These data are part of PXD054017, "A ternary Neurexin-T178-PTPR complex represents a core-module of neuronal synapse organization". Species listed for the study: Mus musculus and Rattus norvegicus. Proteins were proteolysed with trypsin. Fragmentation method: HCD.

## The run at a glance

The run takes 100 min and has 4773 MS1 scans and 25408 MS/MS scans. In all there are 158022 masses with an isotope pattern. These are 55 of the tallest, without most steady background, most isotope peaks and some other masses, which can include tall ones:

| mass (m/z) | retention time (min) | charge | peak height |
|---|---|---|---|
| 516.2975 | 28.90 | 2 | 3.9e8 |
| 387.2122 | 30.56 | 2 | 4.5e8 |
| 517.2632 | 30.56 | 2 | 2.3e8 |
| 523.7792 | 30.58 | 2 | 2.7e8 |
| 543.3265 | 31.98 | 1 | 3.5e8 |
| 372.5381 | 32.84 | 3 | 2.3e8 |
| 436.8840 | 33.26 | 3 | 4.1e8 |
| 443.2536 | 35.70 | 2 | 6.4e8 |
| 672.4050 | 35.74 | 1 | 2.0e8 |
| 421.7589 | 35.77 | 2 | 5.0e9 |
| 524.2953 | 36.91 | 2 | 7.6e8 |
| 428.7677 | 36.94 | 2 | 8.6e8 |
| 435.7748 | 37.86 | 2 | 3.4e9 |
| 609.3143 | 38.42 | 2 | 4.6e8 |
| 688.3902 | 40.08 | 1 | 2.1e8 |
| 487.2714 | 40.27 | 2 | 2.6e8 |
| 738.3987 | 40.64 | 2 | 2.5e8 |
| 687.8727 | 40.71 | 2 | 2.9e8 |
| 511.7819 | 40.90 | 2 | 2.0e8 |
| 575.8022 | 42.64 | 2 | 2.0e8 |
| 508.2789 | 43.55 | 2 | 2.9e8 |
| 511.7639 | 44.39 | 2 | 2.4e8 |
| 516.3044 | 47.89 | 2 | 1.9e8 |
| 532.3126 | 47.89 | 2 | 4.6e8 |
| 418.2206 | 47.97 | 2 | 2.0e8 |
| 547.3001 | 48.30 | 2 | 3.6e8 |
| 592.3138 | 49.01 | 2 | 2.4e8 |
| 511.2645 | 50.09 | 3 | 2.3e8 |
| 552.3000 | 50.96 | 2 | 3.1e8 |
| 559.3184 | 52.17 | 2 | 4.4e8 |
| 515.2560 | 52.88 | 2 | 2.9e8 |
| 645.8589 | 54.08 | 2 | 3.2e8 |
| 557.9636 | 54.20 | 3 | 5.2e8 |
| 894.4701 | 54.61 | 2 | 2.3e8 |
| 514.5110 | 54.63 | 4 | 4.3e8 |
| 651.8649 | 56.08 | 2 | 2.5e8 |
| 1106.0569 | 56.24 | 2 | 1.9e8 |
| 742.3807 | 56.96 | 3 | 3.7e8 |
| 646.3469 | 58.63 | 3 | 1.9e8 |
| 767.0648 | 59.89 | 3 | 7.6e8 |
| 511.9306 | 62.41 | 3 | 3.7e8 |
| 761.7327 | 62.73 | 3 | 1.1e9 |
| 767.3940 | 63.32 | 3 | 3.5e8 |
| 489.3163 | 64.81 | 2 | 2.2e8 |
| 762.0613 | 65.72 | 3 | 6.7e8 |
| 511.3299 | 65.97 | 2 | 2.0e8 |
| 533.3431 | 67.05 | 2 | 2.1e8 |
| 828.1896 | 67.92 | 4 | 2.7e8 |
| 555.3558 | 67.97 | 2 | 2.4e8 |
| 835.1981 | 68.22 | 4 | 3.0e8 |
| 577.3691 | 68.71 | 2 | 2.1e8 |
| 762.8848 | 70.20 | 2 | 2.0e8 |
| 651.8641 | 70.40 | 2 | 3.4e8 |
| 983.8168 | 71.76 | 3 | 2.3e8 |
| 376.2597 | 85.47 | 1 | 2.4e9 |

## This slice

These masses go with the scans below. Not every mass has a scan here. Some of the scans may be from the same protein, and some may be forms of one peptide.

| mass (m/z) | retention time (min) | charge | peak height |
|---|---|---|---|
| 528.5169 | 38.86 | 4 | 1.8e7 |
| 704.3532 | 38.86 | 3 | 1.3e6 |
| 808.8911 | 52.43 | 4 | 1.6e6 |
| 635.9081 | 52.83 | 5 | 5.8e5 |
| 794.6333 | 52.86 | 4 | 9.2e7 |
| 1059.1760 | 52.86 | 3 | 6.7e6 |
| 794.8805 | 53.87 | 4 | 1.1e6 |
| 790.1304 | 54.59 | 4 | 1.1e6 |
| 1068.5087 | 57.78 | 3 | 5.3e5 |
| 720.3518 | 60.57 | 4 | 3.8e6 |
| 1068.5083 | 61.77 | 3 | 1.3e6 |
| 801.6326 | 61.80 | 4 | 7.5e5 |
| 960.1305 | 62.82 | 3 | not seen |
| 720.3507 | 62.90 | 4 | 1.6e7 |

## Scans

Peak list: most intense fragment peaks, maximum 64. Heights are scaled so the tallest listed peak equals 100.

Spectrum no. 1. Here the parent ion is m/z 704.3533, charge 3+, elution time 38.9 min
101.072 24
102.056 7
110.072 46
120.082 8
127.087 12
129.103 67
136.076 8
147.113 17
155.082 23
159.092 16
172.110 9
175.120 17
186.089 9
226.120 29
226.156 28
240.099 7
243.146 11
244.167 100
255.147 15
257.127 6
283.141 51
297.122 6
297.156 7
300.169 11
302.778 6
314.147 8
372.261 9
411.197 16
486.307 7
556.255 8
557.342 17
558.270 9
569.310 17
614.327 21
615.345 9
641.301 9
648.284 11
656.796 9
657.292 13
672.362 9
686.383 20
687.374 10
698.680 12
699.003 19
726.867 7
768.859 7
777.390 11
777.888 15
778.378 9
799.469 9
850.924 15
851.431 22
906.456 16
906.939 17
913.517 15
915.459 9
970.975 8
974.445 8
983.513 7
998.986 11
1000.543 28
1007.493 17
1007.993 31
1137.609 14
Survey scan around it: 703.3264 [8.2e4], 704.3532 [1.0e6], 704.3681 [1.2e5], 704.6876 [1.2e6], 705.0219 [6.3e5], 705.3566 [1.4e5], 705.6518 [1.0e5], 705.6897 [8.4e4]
Interpretation: PGQQFTWEHSNLEANKPK [99%]
Annotated peaks: 101.072 -> Q immonium | 102.056 -> E immonium | 110.072 -> H immonium | 120.082 -> F immonium | 127.087 -> a2 | 129.103 -> y1-H2O | 147.113 -> y1 | 155.082 -> b2 | 159.092 -> W immonium | 186.089 -> GQ internal | 226.156 -> y2-H2O | 243.146 -> NK internal | 244.167 -> y2 | 255.147 -> a3 | 257.127 -> QQ internal | 283.141 -> b3 | 314.147 -> GQQ internal | 372.261 -> y3 | 411.197 -> b4 | 486.307 -> y4 | 556.255 -> b9(2+) | 557.342 -> y5 | 558.270 -> b5 | 569.310 -> y10(2+) | 641.301 -> b6-H2O | 648.284 -> b11-NH3(2+) | 656.796 -> b11(2+) | 657.292 -> b11(2+) iso1 | 686.383 -> y6 | 698.680 -> precursor-NH3(3+) | 726.867 -> y12(2+) | 768.859 -> b13-H2O(2+) | 777.390 -> y13(2+) | 777.888 -> y13(2+) iso1 | 799.469 -> y7 | 850.924 -> y14(2+) | 851.431 -> y14(2+) iso1 | 906.456 -> y15-NH3(2+) | 913.517 -> y8 | 974.445 -> b8 | 983.513 -> y9-NH3 | 998.986 -> y17-NH3(2+) | 1000.543 -> y9 | 1007.493 -> y17(2+) | 1007.993 -> y17(2+) iso1 | 1137.609 -> y10

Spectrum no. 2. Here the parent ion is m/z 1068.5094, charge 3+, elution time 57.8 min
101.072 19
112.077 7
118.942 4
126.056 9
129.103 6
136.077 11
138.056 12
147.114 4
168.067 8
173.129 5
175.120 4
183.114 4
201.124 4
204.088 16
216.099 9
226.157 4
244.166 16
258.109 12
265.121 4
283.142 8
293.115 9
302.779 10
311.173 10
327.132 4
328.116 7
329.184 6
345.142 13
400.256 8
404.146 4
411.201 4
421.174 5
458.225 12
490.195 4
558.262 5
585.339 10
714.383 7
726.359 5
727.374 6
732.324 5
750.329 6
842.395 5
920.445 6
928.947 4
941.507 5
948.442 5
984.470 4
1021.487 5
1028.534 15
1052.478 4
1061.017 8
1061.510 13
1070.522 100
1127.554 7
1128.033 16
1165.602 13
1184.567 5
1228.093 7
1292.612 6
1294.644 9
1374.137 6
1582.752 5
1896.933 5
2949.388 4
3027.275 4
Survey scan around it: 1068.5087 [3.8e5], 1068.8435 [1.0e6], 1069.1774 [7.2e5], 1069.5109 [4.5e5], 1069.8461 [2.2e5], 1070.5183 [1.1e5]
Interpretation: LSQEYESIDPGQQFTWEHSNLEANK(+27.99)PK [90%]
Annotated peaks: 101.072 -> Q immonium | 129.103 -> y1-H2O | 136.077 -> Y immonium | 147.114 -> y1 | 173.129 -> a2 | 183.114 -> b2-H2O | 201.124 -> b2 | 226.157 -> y2-H2O | 244.166 -> y2 | 283.142 -> PGQ internal | 311.173 -> b3-H2O | 327.132 -> SQE-H2O internal | 329.184 -> b3 | 345.142 -> SQE internal | 400.256 -> y3 | 411.201 -> PGQQ internal | 421.174 -> QEY internal | 458.225 -> b4 | 585.339 -> y5 | 714.383 -> y6 | 732.324 -> b6-H2O | 750.329 -> b6 | 920.445 -> y15-NH3(2+) | 928.947 -> y15(2+) | 941.507 -> y8 | 984.470 -> y16-NH3(2+) | 1021.487 -> y17(2+) | 1028.534 -> y9 | 1061.017 -> y18-H2O(2+) | 1061.510 -> y18-NH3(2+) | 1165.602 -> y10 | 1294.644 -> y11

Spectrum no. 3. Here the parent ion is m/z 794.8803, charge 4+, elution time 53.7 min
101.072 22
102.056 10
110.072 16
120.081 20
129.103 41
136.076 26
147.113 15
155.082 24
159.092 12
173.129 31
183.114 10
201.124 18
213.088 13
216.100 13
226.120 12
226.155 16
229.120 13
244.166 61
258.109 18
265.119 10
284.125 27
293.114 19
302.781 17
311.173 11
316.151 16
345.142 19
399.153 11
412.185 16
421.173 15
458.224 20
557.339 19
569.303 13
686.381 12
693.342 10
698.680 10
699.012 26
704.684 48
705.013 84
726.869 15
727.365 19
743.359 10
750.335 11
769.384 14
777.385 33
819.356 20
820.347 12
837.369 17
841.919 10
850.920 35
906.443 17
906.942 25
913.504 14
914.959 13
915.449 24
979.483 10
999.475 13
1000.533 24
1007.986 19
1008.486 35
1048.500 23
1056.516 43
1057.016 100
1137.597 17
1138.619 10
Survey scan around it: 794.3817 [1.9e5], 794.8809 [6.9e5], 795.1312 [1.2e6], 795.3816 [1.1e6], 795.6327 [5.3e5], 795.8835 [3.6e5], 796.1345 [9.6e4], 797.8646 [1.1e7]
Relative to scan 2, the neutral mass is about 27.01 Da lighter. Shared peaks include scan 2's b2, b4, b6, y1 and y2. Shifted by that mass, divided by the ion's charge: that scan's y15(2+) to 915.449, y17(2+) to 1007.986.
Interpretation: LSQEYESIDPGQQ(+0.98)FTWEHSNLEANKPK [50%]; else LSQEYESIDPGQ(+0.98)QFTWEHSNLEANKPK [45%]
Annotated peaks for the leading candidate: 101.072 -> Q immonium | 102.056 -> E immonium | 110.072 -> H immonium | 120.081 -> F immonium | 129.103 -> y1-H2O | 136.076 -> Y immonium | 147.113 -> y1 | 155.082 -> PG internal | 159.092 -> W immonium | 173.129 -> a2 | 183.114 -> b2-H2O | 201.124 -> b2 | 213.088 -> DP internal | 216.100 -> SQ internal | 226.155 -> y2-H2O | 229.120 -> ID internal | 244.166 -> y2 | 258.109 -> QE internal | 265.119 -> EY-CO internal | 293.114 -> EY internal | 311.173 -> b3-H2O | 316.151 -> SID internal | 345.142 -> SQE internal | 412.185 -> PGQQ(+0.98) internal | 421.173 -> QEY internal | 458.224 -> b4 | 557.339 -> y5 | 569.303 -> y10(2+) | 686.381 -> y6 | 704.684 -> y18(3+) | 705.013 -> y18(3+) iso1 | 726.869 -> y12(2+) | 727.365 -> y12(2+) iso1 | 750.335 -> b6 | 777.385 -> y13(2+) | 819.356 -> b7-H2O | 820.347 -> b7-NH3 | 837.369 -> b7 | 841.919 -> y14-H2O(2+) | 850.920 -> y14(2+) | 906.443 -> y15-H2O(2+) | 906.942 -> y15-NH3(2+) | 913.504 -> y8 | 915.449 -> y15(2+) | 979.483 -> y16(2+) | 999.475 -> y17-NH3(2+) | 1000.533 -> y9 | 1007.986 -> y17(2+) | 1008.486 -> y17(2+) iso1 | 1056.516 -> y18(2+) | 1057.016 -> y18(2+) iso1 | 1137.597 -> y10

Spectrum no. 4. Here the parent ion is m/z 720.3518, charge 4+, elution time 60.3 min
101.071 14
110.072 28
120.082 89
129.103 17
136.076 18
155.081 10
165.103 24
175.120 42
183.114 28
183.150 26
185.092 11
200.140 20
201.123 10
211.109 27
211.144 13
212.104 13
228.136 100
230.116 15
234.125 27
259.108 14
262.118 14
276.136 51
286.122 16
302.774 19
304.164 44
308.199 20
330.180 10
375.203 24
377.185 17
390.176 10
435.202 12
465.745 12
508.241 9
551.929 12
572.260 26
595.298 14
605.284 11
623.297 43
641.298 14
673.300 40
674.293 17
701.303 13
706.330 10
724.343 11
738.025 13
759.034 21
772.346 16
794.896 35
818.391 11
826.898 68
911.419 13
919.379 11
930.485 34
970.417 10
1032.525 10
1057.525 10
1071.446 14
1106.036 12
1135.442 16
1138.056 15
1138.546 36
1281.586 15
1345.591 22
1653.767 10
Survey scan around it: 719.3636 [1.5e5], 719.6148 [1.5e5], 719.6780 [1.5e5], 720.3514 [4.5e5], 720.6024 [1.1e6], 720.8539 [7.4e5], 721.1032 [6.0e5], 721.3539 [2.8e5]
Interpretation: INFQTPGMLSHPPIPITDM(+15.99)AEHMER [99%]
Annotated peaks: 101.071 -> Q immonium | 110.072 -> H immonium | 120.082 -> F immonium | 155.081 -> PG internal | 175.120 -> y1 | 183.114 -> LS-H2O internal | 183.150 -> PI-CO internal | 200.140 -> a2 | 201.123 -> LS internal | 211.109 -> b2-NH3 | 211.144 -> PI internal | 212.104 -> QT-H2O internal | 228.136 -> b2 | 230.116 -> QT internal | 234.125 -> NF-CO internal | 262.118 -> NF internal | 276.136 -> FQ internal | 286.122 -> PGM internal | 304.164 -> y2 | 308.199 -> PPI internal | 375.203 -> b3 | 377.185 -> FQT internal | 390.176 -> NFQ internal | 435.202 -> y3 | 572.260 -> y4 | 605.284 -> b11-NH3(2+) | 623.297 -> PGMLSH internal | 641.298 -> y11-CH4SO(2+) | 673.300 -> y11(2+) | 701.303 -> y5 | 759.034 -> y20(3+) | 772.346 -> y6 | 794.896 -> y14-CH4SO(2+) | 818.391 -> y14-NH3(2+) | 826.898 -> y14(2+) | 919.379 -> y7 | 1106.036 -> y20-CH4SO(2+) | 1135.442 -> y9 | 1138.056 -> y20(2+) | 1281.586 -> y11-CH4SO | 1345.591 -> y11

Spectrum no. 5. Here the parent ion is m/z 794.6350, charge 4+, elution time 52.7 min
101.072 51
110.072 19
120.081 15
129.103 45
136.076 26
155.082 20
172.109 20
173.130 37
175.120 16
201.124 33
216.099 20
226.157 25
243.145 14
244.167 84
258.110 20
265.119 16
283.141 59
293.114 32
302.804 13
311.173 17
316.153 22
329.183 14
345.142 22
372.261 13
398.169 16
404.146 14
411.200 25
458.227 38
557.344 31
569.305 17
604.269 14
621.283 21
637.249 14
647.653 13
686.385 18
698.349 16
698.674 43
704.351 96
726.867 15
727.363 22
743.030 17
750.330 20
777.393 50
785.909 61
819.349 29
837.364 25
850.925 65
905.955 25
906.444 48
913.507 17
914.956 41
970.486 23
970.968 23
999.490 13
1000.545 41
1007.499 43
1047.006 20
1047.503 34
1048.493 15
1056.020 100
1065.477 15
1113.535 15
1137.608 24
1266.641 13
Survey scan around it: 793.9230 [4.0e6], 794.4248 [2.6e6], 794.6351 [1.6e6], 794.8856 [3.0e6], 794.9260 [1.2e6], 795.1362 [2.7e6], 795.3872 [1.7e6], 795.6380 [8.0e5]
Against scan 2, this peptide measures about 28.00 Da lighter. Recurring here: that scan's b2, b3, b4, b6 and y2. Moved by the same mass: that scan's y3 to 372.261, y5 to 557.344, y6 to 686.385, y8 to 913.507, y9 to 1000.545.
Interpretation: LSQEYESIDPGQQFTWEHSNLEANKPK [99%]
Annotated peaks: 101.072 -> Q immonium | 110.072 -> H immonium | 120.081 -> F immonium | 129.103 -> y1-H2O | 136.076 -> Y immonium | 155.082 -> PG internal | 173.130 -> a2 | 201.124 -> b2 | 216.099 -> SQ internal | 226.157 -> y2-H2O | 243.145 -> NK internal | 244.167 -> y2 | 258.110 -> QE internal | 265.119 -> EY-CO internal | 283.141 -> PGQ internal | 293.114 -> EY internal | 311.173 -> b3-H2O | 316.153 -> SID internal | 329.183 -> b3 | 345.142 -> SQE internal | 372.261 -> y3 | 398.169 -> DPGQ internal | 411.200 -> PGQQ internal | 458.227 -> b4 | 557.344 -> y5 | 569.305 -> y10(2+) | 604.269 -> b5-NH3 | 621.283 -> b5 | 686.385 -> y6 | 704.351 -> y18(3+) | 726.867 -> y12(2+) | 727.363 -> y12(2+) iso1 | 750.330 -> b6 | 777.393 -> y13(2+) | 819.349 -> b7-H2O | 837.364 -> b7 | 850.925 -> y14(2+) | 905.955 -> y15-H2O(2+) | 906.444 -> y15-NH3(2+) | 913.507 -> y8 | 914.956 -> y15(2+) | 1000.545 -> y9 | 1007.499 -> y17(2+) | 1047.006 -> y18-H2O(2+) | 1047.503 -> y18-NH3(2+) | 1056.020 -> y18(2+) | 1065.477 -> b9 | 1113.535 -> y19(2+) | 1137.608 -> y10 | 1266.641 -> y11

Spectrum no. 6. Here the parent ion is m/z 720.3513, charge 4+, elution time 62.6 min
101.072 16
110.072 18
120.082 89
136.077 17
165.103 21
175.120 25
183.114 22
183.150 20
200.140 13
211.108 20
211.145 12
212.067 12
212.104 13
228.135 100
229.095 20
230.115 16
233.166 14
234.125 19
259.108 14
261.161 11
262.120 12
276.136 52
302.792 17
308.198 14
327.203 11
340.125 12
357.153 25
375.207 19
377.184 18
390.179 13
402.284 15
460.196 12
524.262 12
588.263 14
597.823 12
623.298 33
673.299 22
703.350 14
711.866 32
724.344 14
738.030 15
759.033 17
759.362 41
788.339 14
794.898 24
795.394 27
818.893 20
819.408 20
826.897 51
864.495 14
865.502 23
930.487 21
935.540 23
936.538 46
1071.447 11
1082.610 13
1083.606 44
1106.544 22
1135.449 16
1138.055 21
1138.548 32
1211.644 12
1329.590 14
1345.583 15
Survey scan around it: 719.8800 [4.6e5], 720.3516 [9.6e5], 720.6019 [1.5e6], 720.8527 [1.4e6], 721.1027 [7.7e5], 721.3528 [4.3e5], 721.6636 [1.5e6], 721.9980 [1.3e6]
The same precursor as scan 4, but 2 min later. A modification may sit on another residue here, which would move the fragments between the two sites. The peaks in common include scan 4's b3, y1, y9, y11, y11(2+), y14(2+), y20(2+) and y20(3+).
Interpretation: INFQTPGMLSHPPIPITDMAEHM(+15.99)ER [90%]
Annotated peaks: 101.072 -> Q immonium | 110.072 -> H immonium | 120.082 -> F immonium | 175.120 -> y1 | 200.140 -> a2 | 211.108 -> b2-NH3 | 228.135 -> b2 | 308.198 -> PPI internal | 375.207 -> b3 | 377.184 -> FQT internal | 390.179 -> NFQ internal | 460.196 -> y7(2+) | 524.262 -> y4-CH4SO | 588.263 -> y4 | 623.298 -> PGMLSH internal | 673.299 -> y11(2+) | 724.344 -> y6-CH4SO | 759.033 -> y20(3+) | 759.362 -> y20(3+) iso1 | 788.339 -> y6 | 794.898 -> y14-CH4SO(2+) | 795.394 -> y14-CH4SO(2+) iso1 | 826.897 -> y14(2+) | 1135.449 -> y9 | 1138.055 -> y20(2+) | 1138.548 -> y20(2+) iso1 | 1345.583 -> y11

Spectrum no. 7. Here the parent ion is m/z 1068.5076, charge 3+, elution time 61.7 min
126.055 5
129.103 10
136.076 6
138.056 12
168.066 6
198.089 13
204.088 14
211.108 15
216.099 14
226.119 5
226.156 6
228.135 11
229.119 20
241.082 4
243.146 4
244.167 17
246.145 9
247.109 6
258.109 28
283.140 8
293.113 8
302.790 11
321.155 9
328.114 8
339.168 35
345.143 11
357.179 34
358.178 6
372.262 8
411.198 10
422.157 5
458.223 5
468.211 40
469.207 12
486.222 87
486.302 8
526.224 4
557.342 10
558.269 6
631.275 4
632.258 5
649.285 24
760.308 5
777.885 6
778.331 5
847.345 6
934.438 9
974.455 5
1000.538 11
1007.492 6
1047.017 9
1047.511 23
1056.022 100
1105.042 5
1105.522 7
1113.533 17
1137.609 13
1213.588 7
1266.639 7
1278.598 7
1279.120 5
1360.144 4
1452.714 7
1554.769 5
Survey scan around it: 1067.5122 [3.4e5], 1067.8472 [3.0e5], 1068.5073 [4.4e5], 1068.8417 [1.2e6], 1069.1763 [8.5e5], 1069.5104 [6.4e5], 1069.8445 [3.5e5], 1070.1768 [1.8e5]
Relative to scan 5, this peptide measures about 27.99 Da heavier. Shared peaks include that scan's y3, y5, y9, y10, y11, y17(2+), y18(2+) and y19(2+). Shifted by that mass: that scan's b2 to 229.119, b3 to 357.179, b4 to 486.222, b5 to 649.285, b6 to 778.331.
Interpretation: (+27.99)-LSQEYESIDPGQQFTWEHSNLEANKPK [85%]
Annotated peaks: 129.103 -> y1-H2O | 136.076 -> Y immonium | 198.089 -> SQ-H2O internal | 211.108 -> b2-H2O | 216.099 -> SQ internal | 226.156 -> y2-H2O | 228.135 -> NL internal | 229.119 -> b2 | 243.146 -> NK internal | 244.167 -> y2 | 258.109 -> QE internal | 283.140 -> PGQ internal | 293.113 -> EY internal | 339.168 -> b3-H2O | 345.143 -> SQE internal | 357.179 -> b3 | 372.262 -> y3 | 411.198 -> PGQQ internal | 422.157 -> EYE internal | 458.223 -> a4 | 468.211 -> b4-H2O | 486.222 -> b4 | 486.302 -> y4 | 557.342 -> y5 | 558.269 -> PGQQF internal | 631.275 -> b5-H2O | 632.258 -> b5-NH3 | 649.285 -> b5 | 760.308 -> b6-H2O | 778.331 -> b6 | 847.345 -> b7-H2O | 1000.538 -> y9 | 1007.492 -> y17(2+) | 1047.017 -> y18-H2O(2+) | 1047.511 -> y18-NH3(2+) | 1056.022 -> y18(2+) | 1113.533 -> y19(2+) | 1137.609 -> y10 | 1213.588 -> y21(2+) | 1266.639 -> y11 | 1452.714 -> y12

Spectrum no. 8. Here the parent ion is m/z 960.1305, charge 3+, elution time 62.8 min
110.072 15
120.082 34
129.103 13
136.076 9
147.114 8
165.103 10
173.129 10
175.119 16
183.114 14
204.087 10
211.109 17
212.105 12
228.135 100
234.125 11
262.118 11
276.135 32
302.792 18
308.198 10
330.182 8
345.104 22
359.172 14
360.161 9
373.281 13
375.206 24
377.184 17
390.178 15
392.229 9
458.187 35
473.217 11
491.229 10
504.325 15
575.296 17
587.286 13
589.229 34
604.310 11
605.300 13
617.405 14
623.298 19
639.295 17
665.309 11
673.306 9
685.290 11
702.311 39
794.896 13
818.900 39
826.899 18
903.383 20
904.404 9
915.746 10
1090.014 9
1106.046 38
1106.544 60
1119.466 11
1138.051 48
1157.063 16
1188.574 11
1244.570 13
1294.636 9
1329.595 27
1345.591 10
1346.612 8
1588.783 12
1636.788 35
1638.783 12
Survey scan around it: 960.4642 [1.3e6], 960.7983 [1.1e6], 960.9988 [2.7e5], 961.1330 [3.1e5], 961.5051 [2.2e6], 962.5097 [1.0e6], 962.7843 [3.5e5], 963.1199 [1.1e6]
The same neutral mass as scan 6, at another charge and at about the same time. A modification may sit on another residue here, which would move the fragments between the two sites. The peaks in common include scan 6's b2, b3, y1 and y20(2+).
Interpretation: INFQTPGM(+15.99)LSHPPIPITDMAEHMER [90%]
Annotated peaks: 110.072 -> H immonium | 120.082 -> F immonium | 175.119 -> y1 | 211.109 -> b2-NH3 | 228.135 -> b2 | 308.198 -> PPI internal | 359.172 -> FQT-H2O internal | 375.206 -> b3 | 377.184 -> FQT internal | 390.178 -> NFQ internal | 491.229 -> NFQT internal | 587.286 -> b5-NH3 | 604.310 -> b5 | 639.295 -> PGM(+15.99)LSH internal | 665.309 -> y11(2+) | 818.900 -> y14(2+) | 903.383 -> y7 | 1106.046 -> y20-CH4SO(2+) | 1106.544 -> y20-CH4SO(2+) iso1 | 1119.466 -> y9 | 1138.051 -> y20(2+) | 1188.574 -> y21(2+) | 1329.595 -> y11 | 1636.788 -> y14

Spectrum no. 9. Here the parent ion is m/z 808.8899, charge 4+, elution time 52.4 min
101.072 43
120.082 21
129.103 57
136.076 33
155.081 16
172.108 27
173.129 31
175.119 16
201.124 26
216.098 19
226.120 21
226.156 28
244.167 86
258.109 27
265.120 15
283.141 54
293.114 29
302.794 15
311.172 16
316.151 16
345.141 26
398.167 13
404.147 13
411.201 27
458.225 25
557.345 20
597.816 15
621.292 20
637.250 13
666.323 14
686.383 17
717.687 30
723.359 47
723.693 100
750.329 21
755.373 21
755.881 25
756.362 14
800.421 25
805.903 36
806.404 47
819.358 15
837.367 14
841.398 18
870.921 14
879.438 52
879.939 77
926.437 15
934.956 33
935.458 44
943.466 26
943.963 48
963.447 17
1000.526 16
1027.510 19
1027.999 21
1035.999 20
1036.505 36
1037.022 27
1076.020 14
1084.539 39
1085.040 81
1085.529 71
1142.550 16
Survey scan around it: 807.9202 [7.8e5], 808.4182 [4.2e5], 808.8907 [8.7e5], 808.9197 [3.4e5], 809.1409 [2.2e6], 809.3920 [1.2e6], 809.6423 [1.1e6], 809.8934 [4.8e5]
Relative to scan 5, the neutral mass is about 57.02 Da heavier. The peaks in common include that scan's b2, b4, b5, b6, b7, y2, y5 and y6. Shifted by that mass, divided by the ion's charge: that scan's y10(2+) to 597.816, y12(2+) to 755.373, y13(2+) to 805.903, y14(2+) to 879.438, y15(2+) to 943.466.
Interpretation: LSQEYESIDPGQQFTWEH(+57.02)SNLEANKPK [65%]
Annotated peaks: 101.072 -> Q immonium | 120.082 -> F immonium | 129.103 -> y1-H2O | 136.076 -> Y immonium | 173.129 -> a2 | 201.124 -> b2 | 226.156 -> y2-H2O | 244.167 -> y2 | 283.141 -> PGQ internal | 311.172 -> b3-H2O | 316.151 -> SID internal | 345.141 -> SQE internal | 398.167 -> DPGQ internal | 411.201 -> PGQQ internal | 458.225 -> b4 | 557.345 -> y5 | 597.816 -> y10(2+) | 621.292 -> b5 | 686.383 -> y6 | 723.359 -> y18(3+) | 723.693 -> y18(3+) iso1 | 750.329 -> b6 | 755.373 -> y12(2+) | 755.881 -> y12(2+) iso1 | 805.903 -> y13(2+) | 806.404 -> y13(2+) iso1 | 819.358 -> b7-H2O | 837.367 -> b7 | 870.921 -> y14-NH3(2+) | 879.438 -> y14(2+) | 879.939 -> y14(2+) iso1 | 934.956 -> y15-NH3(2+) | 935.458 -> y15-NH3(2+) iso1 | 943.466 -> y15(2+) | 943.963 -> y15(2+) iso1 | 1035.999 -> y17(2+) | 1036.505 -> y17(2+) iso1 | 1076.020 -> y18-NH3(2+) | 1084.539 -> y18(2+) | 1085.040 -> y18(2+) iso1

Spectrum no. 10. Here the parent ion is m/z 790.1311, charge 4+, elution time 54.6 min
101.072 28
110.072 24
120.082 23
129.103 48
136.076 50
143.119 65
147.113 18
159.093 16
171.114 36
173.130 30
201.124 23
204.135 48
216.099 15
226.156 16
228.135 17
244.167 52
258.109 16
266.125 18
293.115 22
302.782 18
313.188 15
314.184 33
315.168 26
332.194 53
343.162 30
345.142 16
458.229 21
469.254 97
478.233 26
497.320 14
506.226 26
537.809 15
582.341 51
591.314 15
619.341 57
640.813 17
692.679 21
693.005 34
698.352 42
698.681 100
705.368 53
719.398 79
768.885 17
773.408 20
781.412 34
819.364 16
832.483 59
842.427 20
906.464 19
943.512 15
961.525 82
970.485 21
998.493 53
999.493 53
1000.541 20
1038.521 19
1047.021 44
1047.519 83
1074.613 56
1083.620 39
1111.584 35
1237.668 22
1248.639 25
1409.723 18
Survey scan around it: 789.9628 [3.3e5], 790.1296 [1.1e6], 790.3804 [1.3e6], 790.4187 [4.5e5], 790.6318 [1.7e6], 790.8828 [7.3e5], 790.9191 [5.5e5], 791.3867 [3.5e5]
Interpretation: LSQEYESIDPGQQFTWE(-18.01)HSNLEANKPK [20%]; else LSQEYESIDPGQQFT(-18.01)WEHSNLEANKPK [10%]
Annotated peaks for the leading candidate: 101.072 -> Q immonium | 110.072 -> H immonium | 120.082 -> F immonium | 129.103 -> y1-H2O | 136.076 -> Y immonium | 147.113 -> y1 | 159.093 -> W immonium | 173.130 -> a2 | 201.124 -> b2 | 226.156 -> y2-H2O | 244.167 -> y2 | 314.184 -> ANK internal | 315.168 -> SNL internal | 345.142 -> SQE internal | 458.229 -> b4 | 698.352 -> y18(3+) | 698.681 -> y18(3+) iso1 | 819.364 -> b7-H2O | 998.493 -> y17(2+) | 1000.541 -> y9 | 1047.021 -> y18(2+) | 1047.519 -> y18(2+) iso1 | 1248.639 -> y11

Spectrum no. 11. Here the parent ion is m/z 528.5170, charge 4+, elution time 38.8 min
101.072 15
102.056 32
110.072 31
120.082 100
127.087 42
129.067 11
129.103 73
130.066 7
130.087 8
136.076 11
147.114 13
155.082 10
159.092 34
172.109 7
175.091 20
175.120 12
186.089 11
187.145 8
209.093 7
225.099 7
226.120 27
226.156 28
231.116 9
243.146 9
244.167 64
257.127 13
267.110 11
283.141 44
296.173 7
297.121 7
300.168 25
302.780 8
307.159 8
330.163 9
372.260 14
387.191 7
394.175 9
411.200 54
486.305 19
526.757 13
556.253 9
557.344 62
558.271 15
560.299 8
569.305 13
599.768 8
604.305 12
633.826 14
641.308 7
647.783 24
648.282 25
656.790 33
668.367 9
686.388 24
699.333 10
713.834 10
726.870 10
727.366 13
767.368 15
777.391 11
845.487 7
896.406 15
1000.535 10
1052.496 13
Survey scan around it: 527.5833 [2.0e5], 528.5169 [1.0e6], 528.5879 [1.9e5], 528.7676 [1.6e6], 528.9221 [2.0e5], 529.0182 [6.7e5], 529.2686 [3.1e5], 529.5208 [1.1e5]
Same neutral mass as scan 1, in a different charge state and at about the same time. The peaks in common include scan 1's y3, y4, y5, y6, y9, y10(2+), y12(2+) and y13(2+).
Interpretation: PGQQFTWEHSNLEANKPK [99%]
Annotated peaks: 101.072 -> Q immonium | 102.056 -> E immonium | 110.072 -> H immonium | 120.082 -> F immonium | 127.087 -> a2 | 129.103 -> y1-H2O | 130.087 -> y1-NH3 | 147.114 -> y1 | 155.082 -> b2 | 159.092 -> W immonium | 186.089 -> GQ internal | 225.099 -> HS internal | 226.156 -> y2-H2O | 243.146 -> NK internal | 244.167 -> y2 | 257.127 -> QQ internal | 267.110 -> EH internal | 283.141 -> b3 | 372.260 -> y3 | 394.175 -> b4-NH3 | 411.200 -> b4 | 486.305 -> y4 | 556.253 -> b9(2+) | 557.344 -> y5 | 558.271 -> b5 | 560.299 -> y10-H2O(2+) | 569.305 -> y10(2+) | 599.768 -> b10(2+) | 633.826 -> y11(2+) | 641.308 -> b6-H2O | 647.783 -> b11-H2O(2+) | 648.282 -> b11-NH3(2+) | 656.790 -> b11(2+) | 668.367 -> y6-H2O | 686.388 -> y6 | 726.870 -> y12(2+) | 727.366 -> y12(2+) iso1 | 777.391 -> y13(2+) | 1000.535 -> y9

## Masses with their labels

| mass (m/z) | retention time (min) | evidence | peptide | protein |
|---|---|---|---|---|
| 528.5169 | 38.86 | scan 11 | PGQQFTWEHSNLEANKPK | Ptprs |
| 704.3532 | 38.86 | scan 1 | PGQQFTWEHSNLEANKPK | Ptprs |
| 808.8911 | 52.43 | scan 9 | LSQEYESIDPGQQFTWEH(+57.02)SNLEANKPK (uncertain) | Ptprs, if the peptide is right |
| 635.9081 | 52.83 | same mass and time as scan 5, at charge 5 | LSQEYESIDPGQQFTWEHSNLEANKPK | Ptprs |
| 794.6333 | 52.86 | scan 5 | LSQEYESIDPGQQFTWEHSNLEANKPK | Ptprs |
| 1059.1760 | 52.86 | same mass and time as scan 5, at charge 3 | LSQEYESIDPGQQFTWEHSNLEANKPK | Ptprs |
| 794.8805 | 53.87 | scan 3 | LSQEYESIDPGQQ(+0.98)FTWEHSNLEANKPK (site uncertain) | Ptprs |
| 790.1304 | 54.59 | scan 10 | LSQEYESIDPGQQFTWE(-18.01)HSNLEANKPK (only a guess) | Ptprs, if the peptide is right |
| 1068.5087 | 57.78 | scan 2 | LSQEYESIDPGQQFTWEHSNLEANK(+27.99)PK | Ptprs |
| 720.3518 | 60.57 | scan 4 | INFQTPGMLSHPPIPITDM(+15.99)AEHMER | Ptprs |
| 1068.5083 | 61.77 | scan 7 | (+27.99)-LSQEYESIDPGQQFTWEHSNLEANKPK | Ptprs |
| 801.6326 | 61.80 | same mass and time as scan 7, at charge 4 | (+27.99)-LSQEYESIDPGQQFTWEHSNLEANKPK | Ptprs |
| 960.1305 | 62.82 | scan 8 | INFQTPGM(+15.99)LSHPPIPITDMAEHMER | Ptprs |
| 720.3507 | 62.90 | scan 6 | INFQTPGMLSHPPIPITDMAEHM(+15.99)ER | Ptprs |

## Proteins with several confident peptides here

- Scans 1, 2, 3, 4, 5, 6, 7, 8 and 11: 3 peptides of Receptor-type tyrosine-protein phosphatase S (Ptprs, Q64605, Rattus norvegicus). These scans cover residues 1319-1343 and 1352-1378 of its 1907 residues. Scans 9 and 10 may belong here too.